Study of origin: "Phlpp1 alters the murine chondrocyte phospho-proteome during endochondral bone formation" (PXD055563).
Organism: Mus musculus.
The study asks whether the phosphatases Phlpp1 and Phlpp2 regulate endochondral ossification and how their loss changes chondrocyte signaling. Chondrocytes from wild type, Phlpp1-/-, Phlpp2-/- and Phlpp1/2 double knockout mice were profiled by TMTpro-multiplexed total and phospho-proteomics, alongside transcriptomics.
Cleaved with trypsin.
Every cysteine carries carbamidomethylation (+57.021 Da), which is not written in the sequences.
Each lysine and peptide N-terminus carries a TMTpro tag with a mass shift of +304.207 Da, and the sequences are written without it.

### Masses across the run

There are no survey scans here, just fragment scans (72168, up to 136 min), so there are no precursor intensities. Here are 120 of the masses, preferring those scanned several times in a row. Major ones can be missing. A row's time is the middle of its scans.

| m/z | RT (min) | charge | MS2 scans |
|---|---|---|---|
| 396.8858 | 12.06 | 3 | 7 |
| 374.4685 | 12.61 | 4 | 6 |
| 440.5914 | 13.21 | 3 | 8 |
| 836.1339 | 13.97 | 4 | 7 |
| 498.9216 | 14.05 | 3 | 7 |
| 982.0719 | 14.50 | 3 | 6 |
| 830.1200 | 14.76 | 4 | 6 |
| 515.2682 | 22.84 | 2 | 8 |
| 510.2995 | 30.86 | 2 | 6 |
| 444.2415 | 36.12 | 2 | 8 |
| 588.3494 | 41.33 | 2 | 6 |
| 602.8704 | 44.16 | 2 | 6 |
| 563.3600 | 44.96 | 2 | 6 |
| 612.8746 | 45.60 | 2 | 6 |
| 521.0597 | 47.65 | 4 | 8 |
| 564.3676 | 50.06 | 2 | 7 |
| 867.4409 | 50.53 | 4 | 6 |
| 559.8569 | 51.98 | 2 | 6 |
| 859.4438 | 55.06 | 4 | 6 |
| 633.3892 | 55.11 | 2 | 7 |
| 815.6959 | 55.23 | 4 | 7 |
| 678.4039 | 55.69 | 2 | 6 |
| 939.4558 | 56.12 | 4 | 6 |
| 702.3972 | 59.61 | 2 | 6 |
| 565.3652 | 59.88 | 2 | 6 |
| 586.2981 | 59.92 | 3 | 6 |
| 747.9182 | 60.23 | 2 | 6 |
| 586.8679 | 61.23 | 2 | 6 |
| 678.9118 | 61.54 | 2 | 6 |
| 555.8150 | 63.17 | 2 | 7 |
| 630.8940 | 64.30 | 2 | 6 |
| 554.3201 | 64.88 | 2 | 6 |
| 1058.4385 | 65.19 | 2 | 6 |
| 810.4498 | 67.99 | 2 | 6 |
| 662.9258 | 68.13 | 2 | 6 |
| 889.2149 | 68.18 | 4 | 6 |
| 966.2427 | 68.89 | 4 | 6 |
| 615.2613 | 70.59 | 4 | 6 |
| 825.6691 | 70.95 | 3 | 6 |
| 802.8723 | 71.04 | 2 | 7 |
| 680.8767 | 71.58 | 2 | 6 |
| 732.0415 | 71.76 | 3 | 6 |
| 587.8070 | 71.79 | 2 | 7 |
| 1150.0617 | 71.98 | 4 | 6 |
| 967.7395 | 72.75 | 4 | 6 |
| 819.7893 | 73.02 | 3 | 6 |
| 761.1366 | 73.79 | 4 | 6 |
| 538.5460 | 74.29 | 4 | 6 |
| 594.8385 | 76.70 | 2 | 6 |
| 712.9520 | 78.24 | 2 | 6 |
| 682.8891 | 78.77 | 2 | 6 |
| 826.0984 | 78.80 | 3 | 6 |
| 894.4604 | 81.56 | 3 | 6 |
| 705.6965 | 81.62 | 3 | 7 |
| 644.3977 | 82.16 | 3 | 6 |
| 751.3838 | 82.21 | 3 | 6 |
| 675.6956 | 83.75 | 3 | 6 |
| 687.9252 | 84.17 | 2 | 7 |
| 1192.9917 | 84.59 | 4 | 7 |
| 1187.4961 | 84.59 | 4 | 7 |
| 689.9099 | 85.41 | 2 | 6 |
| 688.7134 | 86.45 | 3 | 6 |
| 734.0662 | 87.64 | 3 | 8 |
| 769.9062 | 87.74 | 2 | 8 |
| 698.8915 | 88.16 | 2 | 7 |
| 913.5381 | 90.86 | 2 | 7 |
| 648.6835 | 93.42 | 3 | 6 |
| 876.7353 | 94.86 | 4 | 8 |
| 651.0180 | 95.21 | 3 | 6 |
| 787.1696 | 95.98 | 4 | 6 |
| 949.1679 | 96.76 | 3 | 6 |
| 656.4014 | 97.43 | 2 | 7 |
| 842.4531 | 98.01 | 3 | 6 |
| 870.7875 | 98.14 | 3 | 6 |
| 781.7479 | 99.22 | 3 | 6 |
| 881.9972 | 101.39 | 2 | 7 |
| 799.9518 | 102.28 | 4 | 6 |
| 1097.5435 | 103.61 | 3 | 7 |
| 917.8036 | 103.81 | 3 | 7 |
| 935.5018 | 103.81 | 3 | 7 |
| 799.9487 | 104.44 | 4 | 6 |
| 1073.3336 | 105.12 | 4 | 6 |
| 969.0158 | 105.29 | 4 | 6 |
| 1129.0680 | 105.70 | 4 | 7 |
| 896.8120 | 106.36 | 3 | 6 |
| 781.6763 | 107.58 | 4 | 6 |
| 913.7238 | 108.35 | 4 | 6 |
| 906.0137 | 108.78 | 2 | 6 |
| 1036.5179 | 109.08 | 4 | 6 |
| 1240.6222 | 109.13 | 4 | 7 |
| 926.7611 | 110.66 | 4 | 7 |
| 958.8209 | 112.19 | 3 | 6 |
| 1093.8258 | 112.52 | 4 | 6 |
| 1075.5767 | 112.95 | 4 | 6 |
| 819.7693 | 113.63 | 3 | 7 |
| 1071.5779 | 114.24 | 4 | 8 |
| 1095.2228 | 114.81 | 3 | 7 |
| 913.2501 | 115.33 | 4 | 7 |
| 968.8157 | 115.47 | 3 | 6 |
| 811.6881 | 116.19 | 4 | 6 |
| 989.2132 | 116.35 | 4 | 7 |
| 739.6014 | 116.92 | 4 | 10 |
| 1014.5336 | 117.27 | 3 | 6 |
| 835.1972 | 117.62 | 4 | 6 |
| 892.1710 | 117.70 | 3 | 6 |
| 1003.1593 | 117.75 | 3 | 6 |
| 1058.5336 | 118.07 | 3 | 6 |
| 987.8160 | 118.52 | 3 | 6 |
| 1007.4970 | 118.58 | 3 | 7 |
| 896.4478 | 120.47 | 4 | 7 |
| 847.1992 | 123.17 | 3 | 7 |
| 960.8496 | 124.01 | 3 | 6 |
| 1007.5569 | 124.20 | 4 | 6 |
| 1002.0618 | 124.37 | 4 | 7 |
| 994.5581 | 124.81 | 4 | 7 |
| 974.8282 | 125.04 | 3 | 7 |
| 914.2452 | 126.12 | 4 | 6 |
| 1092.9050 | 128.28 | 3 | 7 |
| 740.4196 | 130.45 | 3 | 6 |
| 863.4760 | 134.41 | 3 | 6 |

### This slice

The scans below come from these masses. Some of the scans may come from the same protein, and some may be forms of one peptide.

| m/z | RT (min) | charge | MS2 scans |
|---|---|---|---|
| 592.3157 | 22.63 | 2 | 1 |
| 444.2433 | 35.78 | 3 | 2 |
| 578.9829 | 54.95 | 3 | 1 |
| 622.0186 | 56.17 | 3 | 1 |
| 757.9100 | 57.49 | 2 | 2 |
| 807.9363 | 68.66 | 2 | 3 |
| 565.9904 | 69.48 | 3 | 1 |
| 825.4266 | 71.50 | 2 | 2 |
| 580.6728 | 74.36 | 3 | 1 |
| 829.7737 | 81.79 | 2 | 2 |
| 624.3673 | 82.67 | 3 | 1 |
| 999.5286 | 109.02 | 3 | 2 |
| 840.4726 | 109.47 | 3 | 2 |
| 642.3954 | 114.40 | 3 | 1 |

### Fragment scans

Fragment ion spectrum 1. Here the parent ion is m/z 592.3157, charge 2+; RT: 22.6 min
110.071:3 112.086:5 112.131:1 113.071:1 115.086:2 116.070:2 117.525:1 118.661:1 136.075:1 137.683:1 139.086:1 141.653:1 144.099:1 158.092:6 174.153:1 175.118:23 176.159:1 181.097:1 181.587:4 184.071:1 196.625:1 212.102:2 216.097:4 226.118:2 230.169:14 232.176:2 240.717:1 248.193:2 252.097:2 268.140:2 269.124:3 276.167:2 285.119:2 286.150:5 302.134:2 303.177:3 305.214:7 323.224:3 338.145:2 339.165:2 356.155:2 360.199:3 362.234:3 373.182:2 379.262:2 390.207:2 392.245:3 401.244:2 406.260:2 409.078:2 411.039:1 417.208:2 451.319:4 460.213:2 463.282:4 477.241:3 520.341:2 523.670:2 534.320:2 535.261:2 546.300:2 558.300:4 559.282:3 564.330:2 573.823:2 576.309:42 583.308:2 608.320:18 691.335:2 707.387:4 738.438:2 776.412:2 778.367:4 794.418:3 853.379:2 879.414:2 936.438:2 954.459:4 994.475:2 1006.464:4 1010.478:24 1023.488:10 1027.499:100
Annotation: 175.118 y(1)+; 303.177 y(2)+; 390.207 y(3)+; 477.241 y(4)+; 576.309 y(5)+; 691.335 y(6)+; 778.367 y(7)+; 406.260 b(1)+; 608.320 b(3)+; 707.387 b(4)+; 794.418 b(5)+; 158.092 y(1)-NH3+; 286.150 y(2)-NH3+; 373.182 y(3)-NH3+; 460.213 y(4)-NH3+; 558.300 y(5)-H2O+; 559.282 y(5)-NH3+; 776.412 b(5)-H2O+; 583.308 precursor-H2O++; 302.134 int. SDV; 112.086 imm. R-NH3; 305.214 whole tag
Best hit: TSDVSSQR
Chance of being right: 0.99
From: High affinity cAMP-specific and IBMX-insensitive 3',5'-cyclic phosphodiesterase 8A (Pde8a, O88502)

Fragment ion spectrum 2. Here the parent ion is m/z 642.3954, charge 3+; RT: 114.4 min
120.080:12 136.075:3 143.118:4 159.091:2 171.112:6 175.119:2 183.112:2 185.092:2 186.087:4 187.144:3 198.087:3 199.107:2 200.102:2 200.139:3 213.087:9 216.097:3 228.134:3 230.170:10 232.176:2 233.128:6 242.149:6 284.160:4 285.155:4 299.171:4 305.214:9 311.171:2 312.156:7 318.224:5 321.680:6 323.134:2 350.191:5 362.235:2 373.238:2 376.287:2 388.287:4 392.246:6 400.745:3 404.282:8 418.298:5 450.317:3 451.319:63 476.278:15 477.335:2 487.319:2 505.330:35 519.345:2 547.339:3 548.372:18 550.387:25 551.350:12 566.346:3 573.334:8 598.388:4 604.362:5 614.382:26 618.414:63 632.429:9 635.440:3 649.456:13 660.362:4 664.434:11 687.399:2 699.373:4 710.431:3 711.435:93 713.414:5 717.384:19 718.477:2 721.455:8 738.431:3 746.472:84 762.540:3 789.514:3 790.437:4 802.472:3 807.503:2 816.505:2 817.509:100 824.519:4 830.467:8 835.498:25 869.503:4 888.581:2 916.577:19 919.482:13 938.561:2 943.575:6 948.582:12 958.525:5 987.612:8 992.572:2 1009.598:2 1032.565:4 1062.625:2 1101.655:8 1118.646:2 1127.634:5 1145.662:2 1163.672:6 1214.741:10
Annotation: 451.319 y(1)+; 614.382 y(2)+; 711.435 y(3)+; 824.519 y(4)+; 938.561 y(5)+; 1009.598 y(6)+; 392.246 b(1)+; 505.330 b(2)+; 618.414 b(3)+; 746.472 b(4)+; 817.509 b(5)+; 916.577 b(6)+; 987.612 b(7)+; 1101.655 b(8)+; 1214.741 b(9)+; 992.572 y(6)-NH3+; 487.319 b(2)-H2O+; 477.335 a(2)+; 718.477 a(4)+; 789.514 a(5)+; 888.581 a(6)+; 143.118 int. AV-CO; 171.112 int. AV; 186.087 int. AN; 200.102 int. QA; 200.139 int. NL-CO; 228.134 int. NL; 242.149 int. LQ; 285.155 int. VAN; 299.171 int. QAV; 136.075 imm. Y; 305.214 whole tag
Best hit: SLLQAVANLPYK
Chance of being right: 0.99
From: Collagen alpha-1(XII) chain (Col12a1, Q60847)

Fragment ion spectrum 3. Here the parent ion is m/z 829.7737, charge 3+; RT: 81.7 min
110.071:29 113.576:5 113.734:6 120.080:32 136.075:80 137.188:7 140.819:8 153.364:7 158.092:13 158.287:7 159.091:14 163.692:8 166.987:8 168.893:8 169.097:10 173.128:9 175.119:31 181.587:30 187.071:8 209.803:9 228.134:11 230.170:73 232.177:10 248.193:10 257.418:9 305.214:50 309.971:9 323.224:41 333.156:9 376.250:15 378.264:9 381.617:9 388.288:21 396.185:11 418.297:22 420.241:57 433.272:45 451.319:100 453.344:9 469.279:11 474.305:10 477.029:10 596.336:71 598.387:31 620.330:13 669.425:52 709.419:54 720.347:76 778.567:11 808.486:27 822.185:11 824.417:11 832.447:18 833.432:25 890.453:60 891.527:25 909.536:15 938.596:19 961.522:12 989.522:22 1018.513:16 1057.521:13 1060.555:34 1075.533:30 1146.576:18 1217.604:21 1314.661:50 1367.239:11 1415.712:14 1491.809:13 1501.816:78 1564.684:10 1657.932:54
Annotation: 175.119 y(1)+; 474.305 y(4)+; 832.447 y(7)+; 1018.513 y(9)+; 1075.533 y(10)+; 1146.576 y(11)+; 1217.604 y(12)+; 1314.661 y(13)+; 1415.712 y(14)+; 433.272 b(1)+; 596.336 b(2)+; 709.419 b(3)+; 808.486 b(4)+; 909.536 b(5)+; 158.092 y(1)-NH3+; 1057.521 y(10)-H2O+; 891.527 b(5)-H2O+; 136.075 imm. Y; 305.214 whole tag
Best hit: QYLVTYTPAAGGETQEVTVR
Chance of being right: 0.99
From: Collagen alpha-1(XII) chain (Col12a1, Q60847)

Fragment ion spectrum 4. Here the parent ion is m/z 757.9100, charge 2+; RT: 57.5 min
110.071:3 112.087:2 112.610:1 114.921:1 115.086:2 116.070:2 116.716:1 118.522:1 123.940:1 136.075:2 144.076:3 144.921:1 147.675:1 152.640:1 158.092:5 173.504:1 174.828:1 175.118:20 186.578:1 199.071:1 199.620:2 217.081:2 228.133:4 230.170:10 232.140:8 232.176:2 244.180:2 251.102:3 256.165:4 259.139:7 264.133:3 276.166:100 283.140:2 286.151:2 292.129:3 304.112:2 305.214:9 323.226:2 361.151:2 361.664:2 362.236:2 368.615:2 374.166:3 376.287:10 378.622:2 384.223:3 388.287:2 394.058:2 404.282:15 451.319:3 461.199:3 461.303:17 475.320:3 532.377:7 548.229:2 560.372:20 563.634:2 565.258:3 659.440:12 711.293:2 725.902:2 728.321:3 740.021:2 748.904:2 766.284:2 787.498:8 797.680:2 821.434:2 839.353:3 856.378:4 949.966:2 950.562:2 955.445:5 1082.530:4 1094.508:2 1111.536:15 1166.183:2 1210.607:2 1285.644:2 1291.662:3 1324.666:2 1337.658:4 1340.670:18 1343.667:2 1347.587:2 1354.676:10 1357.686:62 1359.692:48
Annotation: 175.118 y(1)+; 276.166 y(2)+; 565.258 y(5)+; 728.321 y(6)+; 856.378 y(7)+; 955.445 y(8)+; 1111.536 y(10)+; 404.282 b(1)+; 461.303 b(2)+; 560.372 b(3)+; 659.440 b(4)+; 787.498 b(5)+; 950.562 b(6)+; 158.092 y(1)-NH3+; 259.139 y(2)-NH3+; 374.166 y(3)-NH3+; 461.199 y(4)-NH3+; 548.229 y(5)-NH3+; 711.293 y(6)-NH3+; 839.353 y(7)-NH3+; 1094.508 y(10)-NH3+; 376.287 a(1)+; 532.377 a(3)+; 748.904 precursor-H2O++; 199.071 int. DT-H2O; 217.081 int. DT; 228.133 int. VQ; 251.102 int. YS; 256.165 int. GVV; 264.133 int. QY-CO; 292.129 int. QY; 304.112 int. SDT; 384.223 int. GVVQ; 112.087 imm. R-NH3; 136.075 imm. Y; 305.214 whole tag
Best hit: VGVVQYSSDTR
Chance of being right: 0.99
From: Collagen alpha-1(XII) chain (Col12a1, Q60847)

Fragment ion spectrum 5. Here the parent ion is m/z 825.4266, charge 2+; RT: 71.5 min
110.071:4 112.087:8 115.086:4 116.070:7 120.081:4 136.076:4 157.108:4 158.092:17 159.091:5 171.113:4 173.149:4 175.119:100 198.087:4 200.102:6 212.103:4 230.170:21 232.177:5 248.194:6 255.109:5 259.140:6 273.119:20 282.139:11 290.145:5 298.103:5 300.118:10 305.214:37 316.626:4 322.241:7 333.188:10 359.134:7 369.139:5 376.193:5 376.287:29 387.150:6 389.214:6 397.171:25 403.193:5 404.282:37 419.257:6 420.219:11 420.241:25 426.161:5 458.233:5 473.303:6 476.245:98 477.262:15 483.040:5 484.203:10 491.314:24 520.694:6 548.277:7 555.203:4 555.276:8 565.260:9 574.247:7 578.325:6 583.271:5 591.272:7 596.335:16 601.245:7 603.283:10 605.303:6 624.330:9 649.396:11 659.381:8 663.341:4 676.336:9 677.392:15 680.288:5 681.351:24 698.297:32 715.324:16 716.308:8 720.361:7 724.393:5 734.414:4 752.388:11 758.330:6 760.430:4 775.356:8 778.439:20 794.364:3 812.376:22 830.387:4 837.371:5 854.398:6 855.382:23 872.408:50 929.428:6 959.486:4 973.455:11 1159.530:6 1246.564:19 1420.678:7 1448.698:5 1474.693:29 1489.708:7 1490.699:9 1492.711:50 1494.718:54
Annotation: 175.119 y(1)+; 290.145 y(2)+; 389.214 y(3)+; 476.245 y(4)+; 591.272 y(5)+; 775.356 y(7)+; 872.408 y(8)+; 973.455 y(9)+; 1159.530 y(10)+; 1246.564 y(11)+; 404.282 b(1)+; 491.314 b(2)+; 677.392 b(3)+; 778.439 b(4)+; 157.108 y(1)-H2O+; 158.092 y(1)-NH3+; 273.119 y(2)-NH3+; 458.233 y(4)-H2O+; 574.247 y(5)-NH3+; 758.330 y(7)-NH3+; 854.398 y(8)-H2O+; 855.382 y(8)-NH3+; 473.303 b(2)-H2O+; 659.381 b(3)-H2O+; 760.430 b(4)-H2O+; 376.287 a(1)+; 649.396 a(3)+; 300.118 int. PSD; 387.150 int. PSDS; 397.171 int. PPSD; 484.203 int. PPSDS; 583.271 int. PPSDSV; 601.245 int. PSDSVD; 112.087 imm. R-NH3; 159.091 imm. W; 305.214 whole tag
Best hit: VSWTPPSDSVDR
Chance of being right: 0.99
From: Collagen alpha-1(XII) chain (Col12a1, Q60847)

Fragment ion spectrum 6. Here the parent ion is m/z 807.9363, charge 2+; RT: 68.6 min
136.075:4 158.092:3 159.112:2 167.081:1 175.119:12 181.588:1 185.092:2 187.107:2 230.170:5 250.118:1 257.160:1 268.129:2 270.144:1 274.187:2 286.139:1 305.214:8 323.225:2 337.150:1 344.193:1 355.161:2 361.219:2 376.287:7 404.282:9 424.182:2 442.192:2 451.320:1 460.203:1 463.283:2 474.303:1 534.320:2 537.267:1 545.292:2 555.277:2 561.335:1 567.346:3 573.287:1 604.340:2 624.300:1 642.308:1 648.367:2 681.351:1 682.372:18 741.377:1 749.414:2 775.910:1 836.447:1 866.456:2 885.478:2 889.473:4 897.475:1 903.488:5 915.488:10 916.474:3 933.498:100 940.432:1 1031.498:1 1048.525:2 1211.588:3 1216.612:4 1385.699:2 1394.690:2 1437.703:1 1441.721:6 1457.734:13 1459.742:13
Annotation: 175.119 y(1)+; 274.187 y(2)+; 361.219 y(3)+; 474.303 y(4)+; 561.335 y(5)+; 648.367 y(6)+; 749.414 y(7)+; 836.447 y(8)+; 933.498 y(9)+; 1048.525 y(10)+; 1211.588 y(11)+; 404.282 b(1)+; 567.346 b(2)+; 682.372 b(3)+; 866.456 b(5)+; 158.092 y(1)-NH3+; 257.160 y(2)-NH3+; 344.193 y(3)-NH3+; 915.488 y(9)-H2O+; 916.474 y(9)-NH3+; 1031.498 y(10)-NH3+; 376.287 a(1)+; 159.112 int. SV-CO; 167.081 int. PS-H2O; 185.092 int. PS; 187.107 int. SV; 268.129 int. PST-H2O; 286.139 int. PST; 460.203 int. PSTSS; 573.287 int. PSTSSL; 136.075 imm. Y; 305.214 whole tag
Best hit: VYDPSTSSLSVR
Chance of being right: 0.99
From: Collagen alpha-1(XII) chain (Col12a1, Q60847)

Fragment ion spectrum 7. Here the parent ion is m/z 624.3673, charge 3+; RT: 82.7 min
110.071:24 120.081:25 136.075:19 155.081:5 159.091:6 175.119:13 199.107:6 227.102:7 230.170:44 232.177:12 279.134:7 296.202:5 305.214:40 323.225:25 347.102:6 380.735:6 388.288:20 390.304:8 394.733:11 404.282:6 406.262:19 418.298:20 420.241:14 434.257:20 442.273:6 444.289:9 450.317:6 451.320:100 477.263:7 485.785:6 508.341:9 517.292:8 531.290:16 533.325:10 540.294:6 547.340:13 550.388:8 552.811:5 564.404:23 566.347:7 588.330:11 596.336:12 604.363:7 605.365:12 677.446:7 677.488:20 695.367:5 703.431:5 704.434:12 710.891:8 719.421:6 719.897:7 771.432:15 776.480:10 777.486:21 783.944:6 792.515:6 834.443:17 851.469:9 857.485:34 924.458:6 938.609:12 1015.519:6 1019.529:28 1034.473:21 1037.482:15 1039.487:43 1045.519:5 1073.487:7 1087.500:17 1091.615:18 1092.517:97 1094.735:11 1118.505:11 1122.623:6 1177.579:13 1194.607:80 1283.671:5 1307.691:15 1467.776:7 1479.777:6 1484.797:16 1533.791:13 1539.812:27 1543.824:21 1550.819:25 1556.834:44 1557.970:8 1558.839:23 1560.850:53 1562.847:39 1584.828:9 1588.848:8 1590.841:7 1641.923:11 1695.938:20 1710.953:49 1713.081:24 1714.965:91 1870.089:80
Annotation: 451.320 y(1)+; 564.404 y(2)+; 677.488 y(3)+; 792.515 y(4)+; 719.421 y(9)++; 434.257 b(1)+; 695.367 b(3)+; 851.469 b(4)+; 540.294 b(6)++; 1194.607 b(7)+; 1307.691 b(8)+; 710.891 b(9)++; 834.443 b(4)-NH3+; 531.290 b(6)-H2O++; 1177.579 b(7)-NH3+; 406.262 a(1)+; 120.081 imm. F; 305.214 whole tag
Best hit: EFNRVEDIIK
Chance of being right: 0.99
From: Collagen alpha-1(XII) chain (Col12a1, Q60847)

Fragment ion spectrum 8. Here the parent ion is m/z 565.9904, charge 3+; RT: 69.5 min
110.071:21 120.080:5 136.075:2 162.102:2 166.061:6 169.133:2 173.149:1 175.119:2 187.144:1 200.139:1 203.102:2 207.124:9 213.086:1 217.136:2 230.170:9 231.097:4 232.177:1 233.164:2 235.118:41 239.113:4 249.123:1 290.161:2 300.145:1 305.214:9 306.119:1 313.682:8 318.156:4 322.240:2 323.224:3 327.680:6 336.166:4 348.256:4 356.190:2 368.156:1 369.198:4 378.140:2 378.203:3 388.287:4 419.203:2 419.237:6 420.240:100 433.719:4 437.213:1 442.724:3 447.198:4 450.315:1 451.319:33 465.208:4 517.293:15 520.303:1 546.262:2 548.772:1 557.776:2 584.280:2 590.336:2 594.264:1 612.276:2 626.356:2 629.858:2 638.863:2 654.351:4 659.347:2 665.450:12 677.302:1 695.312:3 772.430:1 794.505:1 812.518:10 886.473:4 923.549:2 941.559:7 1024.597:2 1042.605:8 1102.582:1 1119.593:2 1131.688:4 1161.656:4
Annotation: 451.319 y(1)+; 665.450 y(3)+; 812.518 y(4)+; 941.559 y(5)+; 1042.605 y(6)+; 590.336 y(7)++; 638.863 y(8)++; 420.240 b(1)+; 517.293 b(2)+; 654.351 b(3)+; 327.680 b(3)++; 378.203 b(4)++; 442.724 b(5)++; 794.505 y(4)-H2O+; 923.549 y(5)-H2O+; 1024.597 y(6)-H2O+; 1161.656 y(7)-H2O+; 629.858 y(8)-H2O++; 369.198 b(4)-H2O++; 433.719 b(5)-H2O++; 557.776 b(7)-H2O++; 626.356 a(3)+; 203.102 int. TE-CO; 207.124 int. PH-CO; 213.086 int. TE-H2O; 231.097 int. TE; 235.118 int. PH; 239.113 int. HT; 249.123 int. FT; 318.156 int. PHT-H2O; 336.166 int. PHT; 368.156 int. HTE; 465.208 int. PHTE; 612.276 int. PHTEF; 110.071 imm. H; 120.080 imm. F; 305.214 whole tag
Best hit: DPHTEFTLK
Chance of being right: 0.99
From: Collagen alpha-1(XII) chain (Col12a1, Q60847)

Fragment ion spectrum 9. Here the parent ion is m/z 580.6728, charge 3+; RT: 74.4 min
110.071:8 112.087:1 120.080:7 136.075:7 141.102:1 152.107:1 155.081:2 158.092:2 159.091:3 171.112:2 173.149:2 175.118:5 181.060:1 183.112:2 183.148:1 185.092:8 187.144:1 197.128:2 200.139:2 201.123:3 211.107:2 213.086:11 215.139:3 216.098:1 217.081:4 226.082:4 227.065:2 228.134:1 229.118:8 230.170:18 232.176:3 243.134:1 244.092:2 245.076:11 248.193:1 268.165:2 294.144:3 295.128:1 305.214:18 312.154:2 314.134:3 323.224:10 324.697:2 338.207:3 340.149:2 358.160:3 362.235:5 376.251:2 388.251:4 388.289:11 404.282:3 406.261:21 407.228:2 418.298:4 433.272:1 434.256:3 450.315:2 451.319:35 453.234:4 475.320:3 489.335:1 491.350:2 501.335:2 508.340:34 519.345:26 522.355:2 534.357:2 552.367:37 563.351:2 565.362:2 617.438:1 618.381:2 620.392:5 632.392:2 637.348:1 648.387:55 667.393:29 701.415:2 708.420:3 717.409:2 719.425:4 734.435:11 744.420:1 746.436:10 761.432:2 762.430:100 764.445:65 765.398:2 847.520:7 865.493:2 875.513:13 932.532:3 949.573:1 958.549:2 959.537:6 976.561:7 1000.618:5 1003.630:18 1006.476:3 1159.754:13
Annotation: 451.319 y(1)+; 552.367 y(2)+; 667.393 y(3)+; 764.445 y(4)+; 865.493 y(5)+; 406.261 b(1)+; 519.345 b(2)+; 648.387 b(3)+; 762.430 b(4)+; 875.513 b(5)+; 976.561 b(6)+; 534.357 y(2)-H2O+; 746.436 y(4)-H2O+; 501.335 b(2)-H2O+; 744.420 b(4)-H2O+; 958.549 b(6)-H2O+; 959.537 b(6)-NH3+; 491.350 a(2)+; 620.392 a(3)+; 734.435 a(4)+; 847.520 a(5)+; 185.092 int. PD-CO; 187.144 int. LT-CO; 197.128 int. LT-H2O; 200.139 int. NL-CO; 213.086 int. PD; 215.139 int. LT; 216.098 int. EN-CO; 217.081 int. DT; 226.082 int. EN-H2O; 228.134 int. NL; 243.134 int. LE; 244.092 int. EN; 314.134 int. TPD; 305.214 whole tag
Best hit: TLENLTPDTK
Chance of being right: 0.99
From: Collagen alpha-1(XII) chain (Col12a1, Q60847)

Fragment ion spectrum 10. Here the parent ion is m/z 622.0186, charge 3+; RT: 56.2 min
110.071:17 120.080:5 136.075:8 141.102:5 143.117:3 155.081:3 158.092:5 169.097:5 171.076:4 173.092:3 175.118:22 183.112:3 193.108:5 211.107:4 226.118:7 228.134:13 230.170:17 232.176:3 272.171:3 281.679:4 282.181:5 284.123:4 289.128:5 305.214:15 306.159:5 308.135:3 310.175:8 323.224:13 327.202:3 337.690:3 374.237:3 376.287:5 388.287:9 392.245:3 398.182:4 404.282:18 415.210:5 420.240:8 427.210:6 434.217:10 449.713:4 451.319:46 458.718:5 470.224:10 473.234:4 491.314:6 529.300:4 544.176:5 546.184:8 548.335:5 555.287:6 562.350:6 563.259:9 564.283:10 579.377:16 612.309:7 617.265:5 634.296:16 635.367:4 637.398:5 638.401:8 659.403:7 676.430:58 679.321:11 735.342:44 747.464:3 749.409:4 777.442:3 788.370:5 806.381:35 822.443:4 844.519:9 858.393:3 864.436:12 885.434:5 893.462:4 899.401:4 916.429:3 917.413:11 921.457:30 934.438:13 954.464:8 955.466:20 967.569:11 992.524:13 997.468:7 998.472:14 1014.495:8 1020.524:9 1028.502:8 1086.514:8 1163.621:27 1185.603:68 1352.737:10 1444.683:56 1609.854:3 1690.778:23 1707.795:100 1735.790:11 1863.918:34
Annotation: 451.319 y(1)+; 579.377 y(2)+; 676.430 y(3)+; 747.464 y(4)+; 374.237 y(4)++; 844.519 y(5)+; 404.282 b(1)+; 491.314 b(2)+; 548.335 b(3)+; 635.367 b(4)+; 749.409 b(6)+; 864.436 b(7)+; 921.457 b(8)+; 1020.524 b(9)+; 562.350 y(2)-NH3+; 281.679 y(2)-NH3++; 659.403 y(3)-NH3+; 376.287 a(1)+; 893.462 a(8)+; 992.524 a(9)+; 305.214 whole tag
Best hit: VSGSGGDGVPAPQK
Chance of being right: 0.99
From: Ubiquitin carboxyl-terminal hydrolase 36 (Usp36, B1AQJ2)

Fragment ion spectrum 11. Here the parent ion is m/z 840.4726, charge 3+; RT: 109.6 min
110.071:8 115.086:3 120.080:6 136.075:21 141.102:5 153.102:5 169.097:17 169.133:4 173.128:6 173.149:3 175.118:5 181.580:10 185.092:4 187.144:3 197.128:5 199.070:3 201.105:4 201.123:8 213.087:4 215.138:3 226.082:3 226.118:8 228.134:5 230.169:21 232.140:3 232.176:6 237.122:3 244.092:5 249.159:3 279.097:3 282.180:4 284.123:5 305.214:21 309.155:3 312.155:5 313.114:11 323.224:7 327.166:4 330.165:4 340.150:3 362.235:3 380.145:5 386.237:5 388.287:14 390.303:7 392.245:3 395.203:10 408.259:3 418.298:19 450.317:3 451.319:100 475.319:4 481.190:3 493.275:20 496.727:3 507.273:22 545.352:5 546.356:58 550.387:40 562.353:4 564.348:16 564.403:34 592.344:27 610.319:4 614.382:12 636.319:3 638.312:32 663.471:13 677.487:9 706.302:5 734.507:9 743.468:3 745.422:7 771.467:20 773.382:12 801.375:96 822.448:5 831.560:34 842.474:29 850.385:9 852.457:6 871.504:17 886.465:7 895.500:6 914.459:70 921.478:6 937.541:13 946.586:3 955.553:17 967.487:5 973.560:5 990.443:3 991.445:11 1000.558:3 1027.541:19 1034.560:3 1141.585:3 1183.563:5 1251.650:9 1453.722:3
Annotation: 451.319 y(1)+; 614.382 y(2)+; 745.422 y(3)+; 842.474 y(4)+; 955.553 y(5)+; 418.298 b(1)+; 546.356 b(2)+; 771.467 b(4)+; 973.560 b(6)+; 1251.650 b(8)+; 390.303 a(1)+; 743.468 a(4)+; 309.155 int. PQT-H2O; 312.155 int. DIT-H2O; 327.166 int. PQT; 330.165 int. DIT; 380.145 int. TYD; 481.190 int. TTYD; 706.302 int. PQTTYD; 136.075 imm. Y; 305.214 whole tag
Best hit: LQPQTTYDITVLPMYK
Chance of being right: 0.99
From: Collagen alpha-1(XII) chain (Col12a1, Q60847)

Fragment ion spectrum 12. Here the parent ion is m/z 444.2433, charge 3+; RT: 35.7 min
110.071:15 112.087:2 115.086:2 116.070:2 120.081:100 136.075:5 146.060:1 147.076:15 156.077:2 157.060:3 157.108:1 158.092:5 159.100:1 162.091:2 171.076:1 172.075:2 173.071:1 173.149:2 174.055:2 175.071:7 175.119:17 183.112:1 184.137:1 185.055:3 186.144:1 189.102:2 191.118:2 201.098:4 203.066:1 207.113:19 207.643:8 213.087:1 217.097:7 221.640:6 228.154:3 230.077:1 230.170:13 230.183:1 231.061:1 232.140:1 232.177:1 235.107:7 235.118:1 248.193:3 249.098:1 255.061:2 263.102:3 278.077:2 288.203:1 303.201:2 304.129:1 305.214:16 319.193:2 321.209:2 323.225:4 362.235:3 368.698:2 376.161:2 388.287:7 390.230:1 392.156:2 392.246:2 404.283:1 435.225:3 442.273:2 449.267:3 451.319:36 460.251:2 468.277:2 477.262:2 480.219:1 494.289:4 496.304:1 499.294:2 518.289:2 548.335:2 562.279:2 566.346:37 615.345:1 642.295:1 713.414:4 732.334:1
Annotation: nothing assigned
Best hit: no peptide assigned

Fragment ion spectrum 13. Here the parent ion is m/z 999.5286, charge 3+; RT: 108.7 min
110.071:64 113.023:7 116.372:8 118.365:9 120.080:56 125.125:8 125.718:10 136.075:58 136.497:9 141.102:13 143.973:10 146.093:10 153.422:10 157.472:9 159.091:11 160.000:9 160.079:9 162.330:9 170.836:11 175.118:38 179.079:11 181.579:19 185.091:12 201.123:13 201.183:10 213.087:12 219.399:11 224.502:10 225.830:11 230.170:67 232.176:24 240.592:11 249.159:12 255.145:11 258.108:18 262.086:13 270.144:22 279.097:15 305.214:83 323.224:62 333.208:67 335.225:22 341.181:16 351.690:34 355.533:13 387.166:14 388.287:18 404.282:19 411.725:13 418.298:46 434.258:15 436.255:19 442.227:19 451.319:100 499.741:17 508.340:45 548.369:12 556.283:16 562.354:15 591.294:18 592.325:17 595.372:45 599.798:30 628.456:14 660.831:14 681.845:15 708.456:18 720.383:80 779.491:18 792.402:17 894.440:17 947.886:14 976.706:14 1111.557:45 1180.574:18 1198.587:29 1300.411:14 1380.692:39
Annotation: 451.319 y(1)+; 508.340 y(2)+; 595.372 y(3)+; 708.456 y(4)+; 779.491 y(5)+; 434.258 b(1)+; 592.325 b(3)+; 720.383 b(4)+; 1111.557 b(7)+; 1198.587 b(8)+; 1180.574 b(8)-H2O+; 1380.692 b(10)-H2O+; 258.108 int. AGE; 136.075 imm. Y; 305.214 whole tag
Best hit: EGTQYDLSVTALYASGAGEALSGK
Chance of being right: 0.90
From: Collagen alpha-1(XII) chain (Col12a1, Q60847)

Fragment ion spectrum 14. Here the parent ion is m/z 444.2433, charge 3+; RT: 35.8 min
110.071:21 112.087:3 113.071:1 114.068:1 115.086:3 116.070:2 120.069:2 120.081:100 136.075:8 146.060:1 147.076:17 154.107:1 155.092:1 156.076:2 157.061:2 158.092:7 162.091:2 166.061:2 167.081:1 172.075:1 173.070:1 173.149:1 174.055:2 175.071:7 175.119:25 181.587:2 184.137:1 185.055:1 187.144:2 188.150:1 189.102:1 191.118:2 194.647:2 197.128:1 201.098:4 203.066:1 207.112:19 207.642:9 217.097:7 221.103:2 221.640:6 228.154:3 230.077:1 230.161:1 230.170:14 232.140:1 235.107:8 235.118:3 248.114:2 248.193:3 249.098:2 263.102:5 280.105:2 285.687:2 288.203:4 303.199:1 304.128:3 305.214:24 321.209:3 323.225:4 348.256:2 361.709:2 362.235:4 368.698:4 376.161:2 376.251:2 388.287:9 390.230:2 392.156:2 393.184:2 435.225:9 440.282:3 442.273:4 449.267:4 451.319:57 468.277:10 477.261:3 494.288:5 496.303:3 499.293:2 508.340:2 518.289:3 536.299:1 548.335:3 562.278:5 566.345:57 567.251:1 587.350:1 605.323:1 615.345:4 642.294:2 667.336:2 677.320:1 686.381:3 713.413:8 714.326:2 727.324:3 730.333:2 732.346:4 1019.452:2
Annotation: 175.119 y(1)+; 232.140 y(2)+; 442.273 y(4)+; 221.640 y(4)++; 499.293 y(5)+; 362.235 b(1)+; 477.261 b(2)+; 605.323 b(4)+; 158.092 y(1)-NH3+; 449.267 a(2)+; 112.087 imm. R-NH3; 305.214 whole tag
Best hit: GDAGEPGLPGR with an M+1 precursor
Chance of being right: 0.35
From: Collagen alpha-1(XII) chain (Col12a1, Q60847), if the peptide is right

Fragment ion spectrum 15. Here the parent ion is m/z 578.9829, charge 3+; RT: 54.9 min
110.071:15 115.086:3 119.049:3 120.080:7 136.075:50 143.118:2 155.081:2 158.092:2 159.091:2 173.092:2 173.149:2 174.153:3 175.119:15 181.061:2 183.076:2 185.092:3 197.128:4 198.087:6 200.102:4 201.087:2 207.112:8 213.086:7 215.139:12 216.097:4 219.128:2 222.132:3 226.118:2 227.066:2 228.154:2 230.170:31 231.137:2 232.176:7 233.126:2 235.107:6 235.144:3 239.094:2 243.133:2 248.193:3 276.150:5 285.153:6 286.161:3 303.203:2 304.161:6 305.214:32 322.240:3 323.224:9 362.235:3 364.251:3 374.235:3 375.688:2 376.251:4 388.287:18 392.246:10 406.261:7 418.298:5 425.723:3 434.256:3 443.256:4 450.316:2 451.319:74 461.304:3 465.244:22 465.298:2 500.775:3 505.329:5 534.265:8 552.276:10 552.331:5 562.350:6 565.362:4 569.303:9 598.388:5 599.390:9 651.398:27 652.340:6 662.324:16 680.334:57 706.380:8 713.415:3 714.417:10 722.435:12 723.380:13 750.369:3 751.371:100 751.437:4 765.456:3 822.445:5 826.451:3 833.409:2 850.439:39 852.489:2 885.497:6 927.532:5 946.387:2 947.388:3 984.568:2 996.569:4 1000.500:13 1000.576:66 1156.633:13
Annotation: 451.319 y(1)+; 651.398 y(3)+; 722.435 y(4)+; 885.497 y(5)+; 443.256 y(5)++; 984.568 y(6)+; 465.244 b(1)+; 552.276 b(2)+; 680.334 b(3)+; 751.371 b(4)+; 850.439 b(5)+; 562.350 y(2)-H2O+; 534.265 b(2)-H2O+; 662.324 b(3)-H2O+; 833.409 b(5)-NH3+; 652.340 a(3)+; 723.380 a(4)+; 822.445 a(5)+; 173.092 int. AE-CO; 183.076 int. AE-H2O; 198.087 int. SQ-H2O; 200.102 int. QA; 201.087 int. AE; 207.112 int. YA-CO; 216.097 int. SQ; 235.107 int. YA; 136.075 imm. Y; 305.214 whole tag
Best hit: CSQAVYAAEK
Chance of being right: 0.99
From: Cysteine and glycine-rich protein 1 (Csrp1, P97315)

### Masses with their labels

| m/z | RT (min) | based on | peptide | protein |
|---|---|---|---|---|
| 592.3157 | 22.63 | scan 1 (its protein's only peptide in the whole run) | TSDVSSQR | Pde8a (rests on one peptide) |
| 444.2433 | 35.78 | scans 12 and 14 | GDAGEPGLPGR with an M+1 precursor (only a guess) | Col12a1, if the peptide is right |
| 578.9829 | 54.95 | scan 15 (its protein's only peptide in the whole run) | CSQAVYAAEK | Csrp1 (rests on one peptide) |
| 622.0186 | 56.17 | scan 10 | VSGSGGDGVPAPQK | Usp36 |
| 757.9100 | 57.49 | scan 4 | VGVVQYSSDTR | Col12a1 |
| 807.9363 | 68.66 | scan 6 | VYDPSTSSLSVR | Col12a1 |
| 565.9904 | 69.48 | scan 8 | DPHTEFTLK | Col12a1 |
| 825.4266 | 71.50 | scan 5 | VSWTPPSDSVDR | Col12a1 |
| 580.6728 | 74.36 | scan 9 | TLENLTPDTK | Col12a1 |
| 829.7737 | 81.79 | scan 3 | QYLVTYTPAAGGETQEVTVR | Col12a1 |
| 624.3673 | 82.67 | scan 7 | EFNRVEDIIK | Col12a1 |
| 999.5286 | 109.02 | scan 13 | EGTQYDLSVTALYASGAGEALSGK | Col12a1 |
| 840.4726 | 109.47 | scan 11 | LQPQTTYDITVLPMYK | Col12a1 |
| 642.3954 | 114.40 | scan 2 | SLLQAVANLPYK | Col12a1 |

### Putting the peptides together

- Scans 2, 3, 4, 5, 6, 7, 8, 9, 11 and 13: 10 peptides of Collagen alpha-1(XII) chain (Col12a1, Q60847). These scans cover residues 179-189, 487-505, 778-787, 843-862, 875-898, 1055-1070, 1261-1272, 1403-1414 and 1854-1865 of its 3120 residues. Scan 14 may belong here too.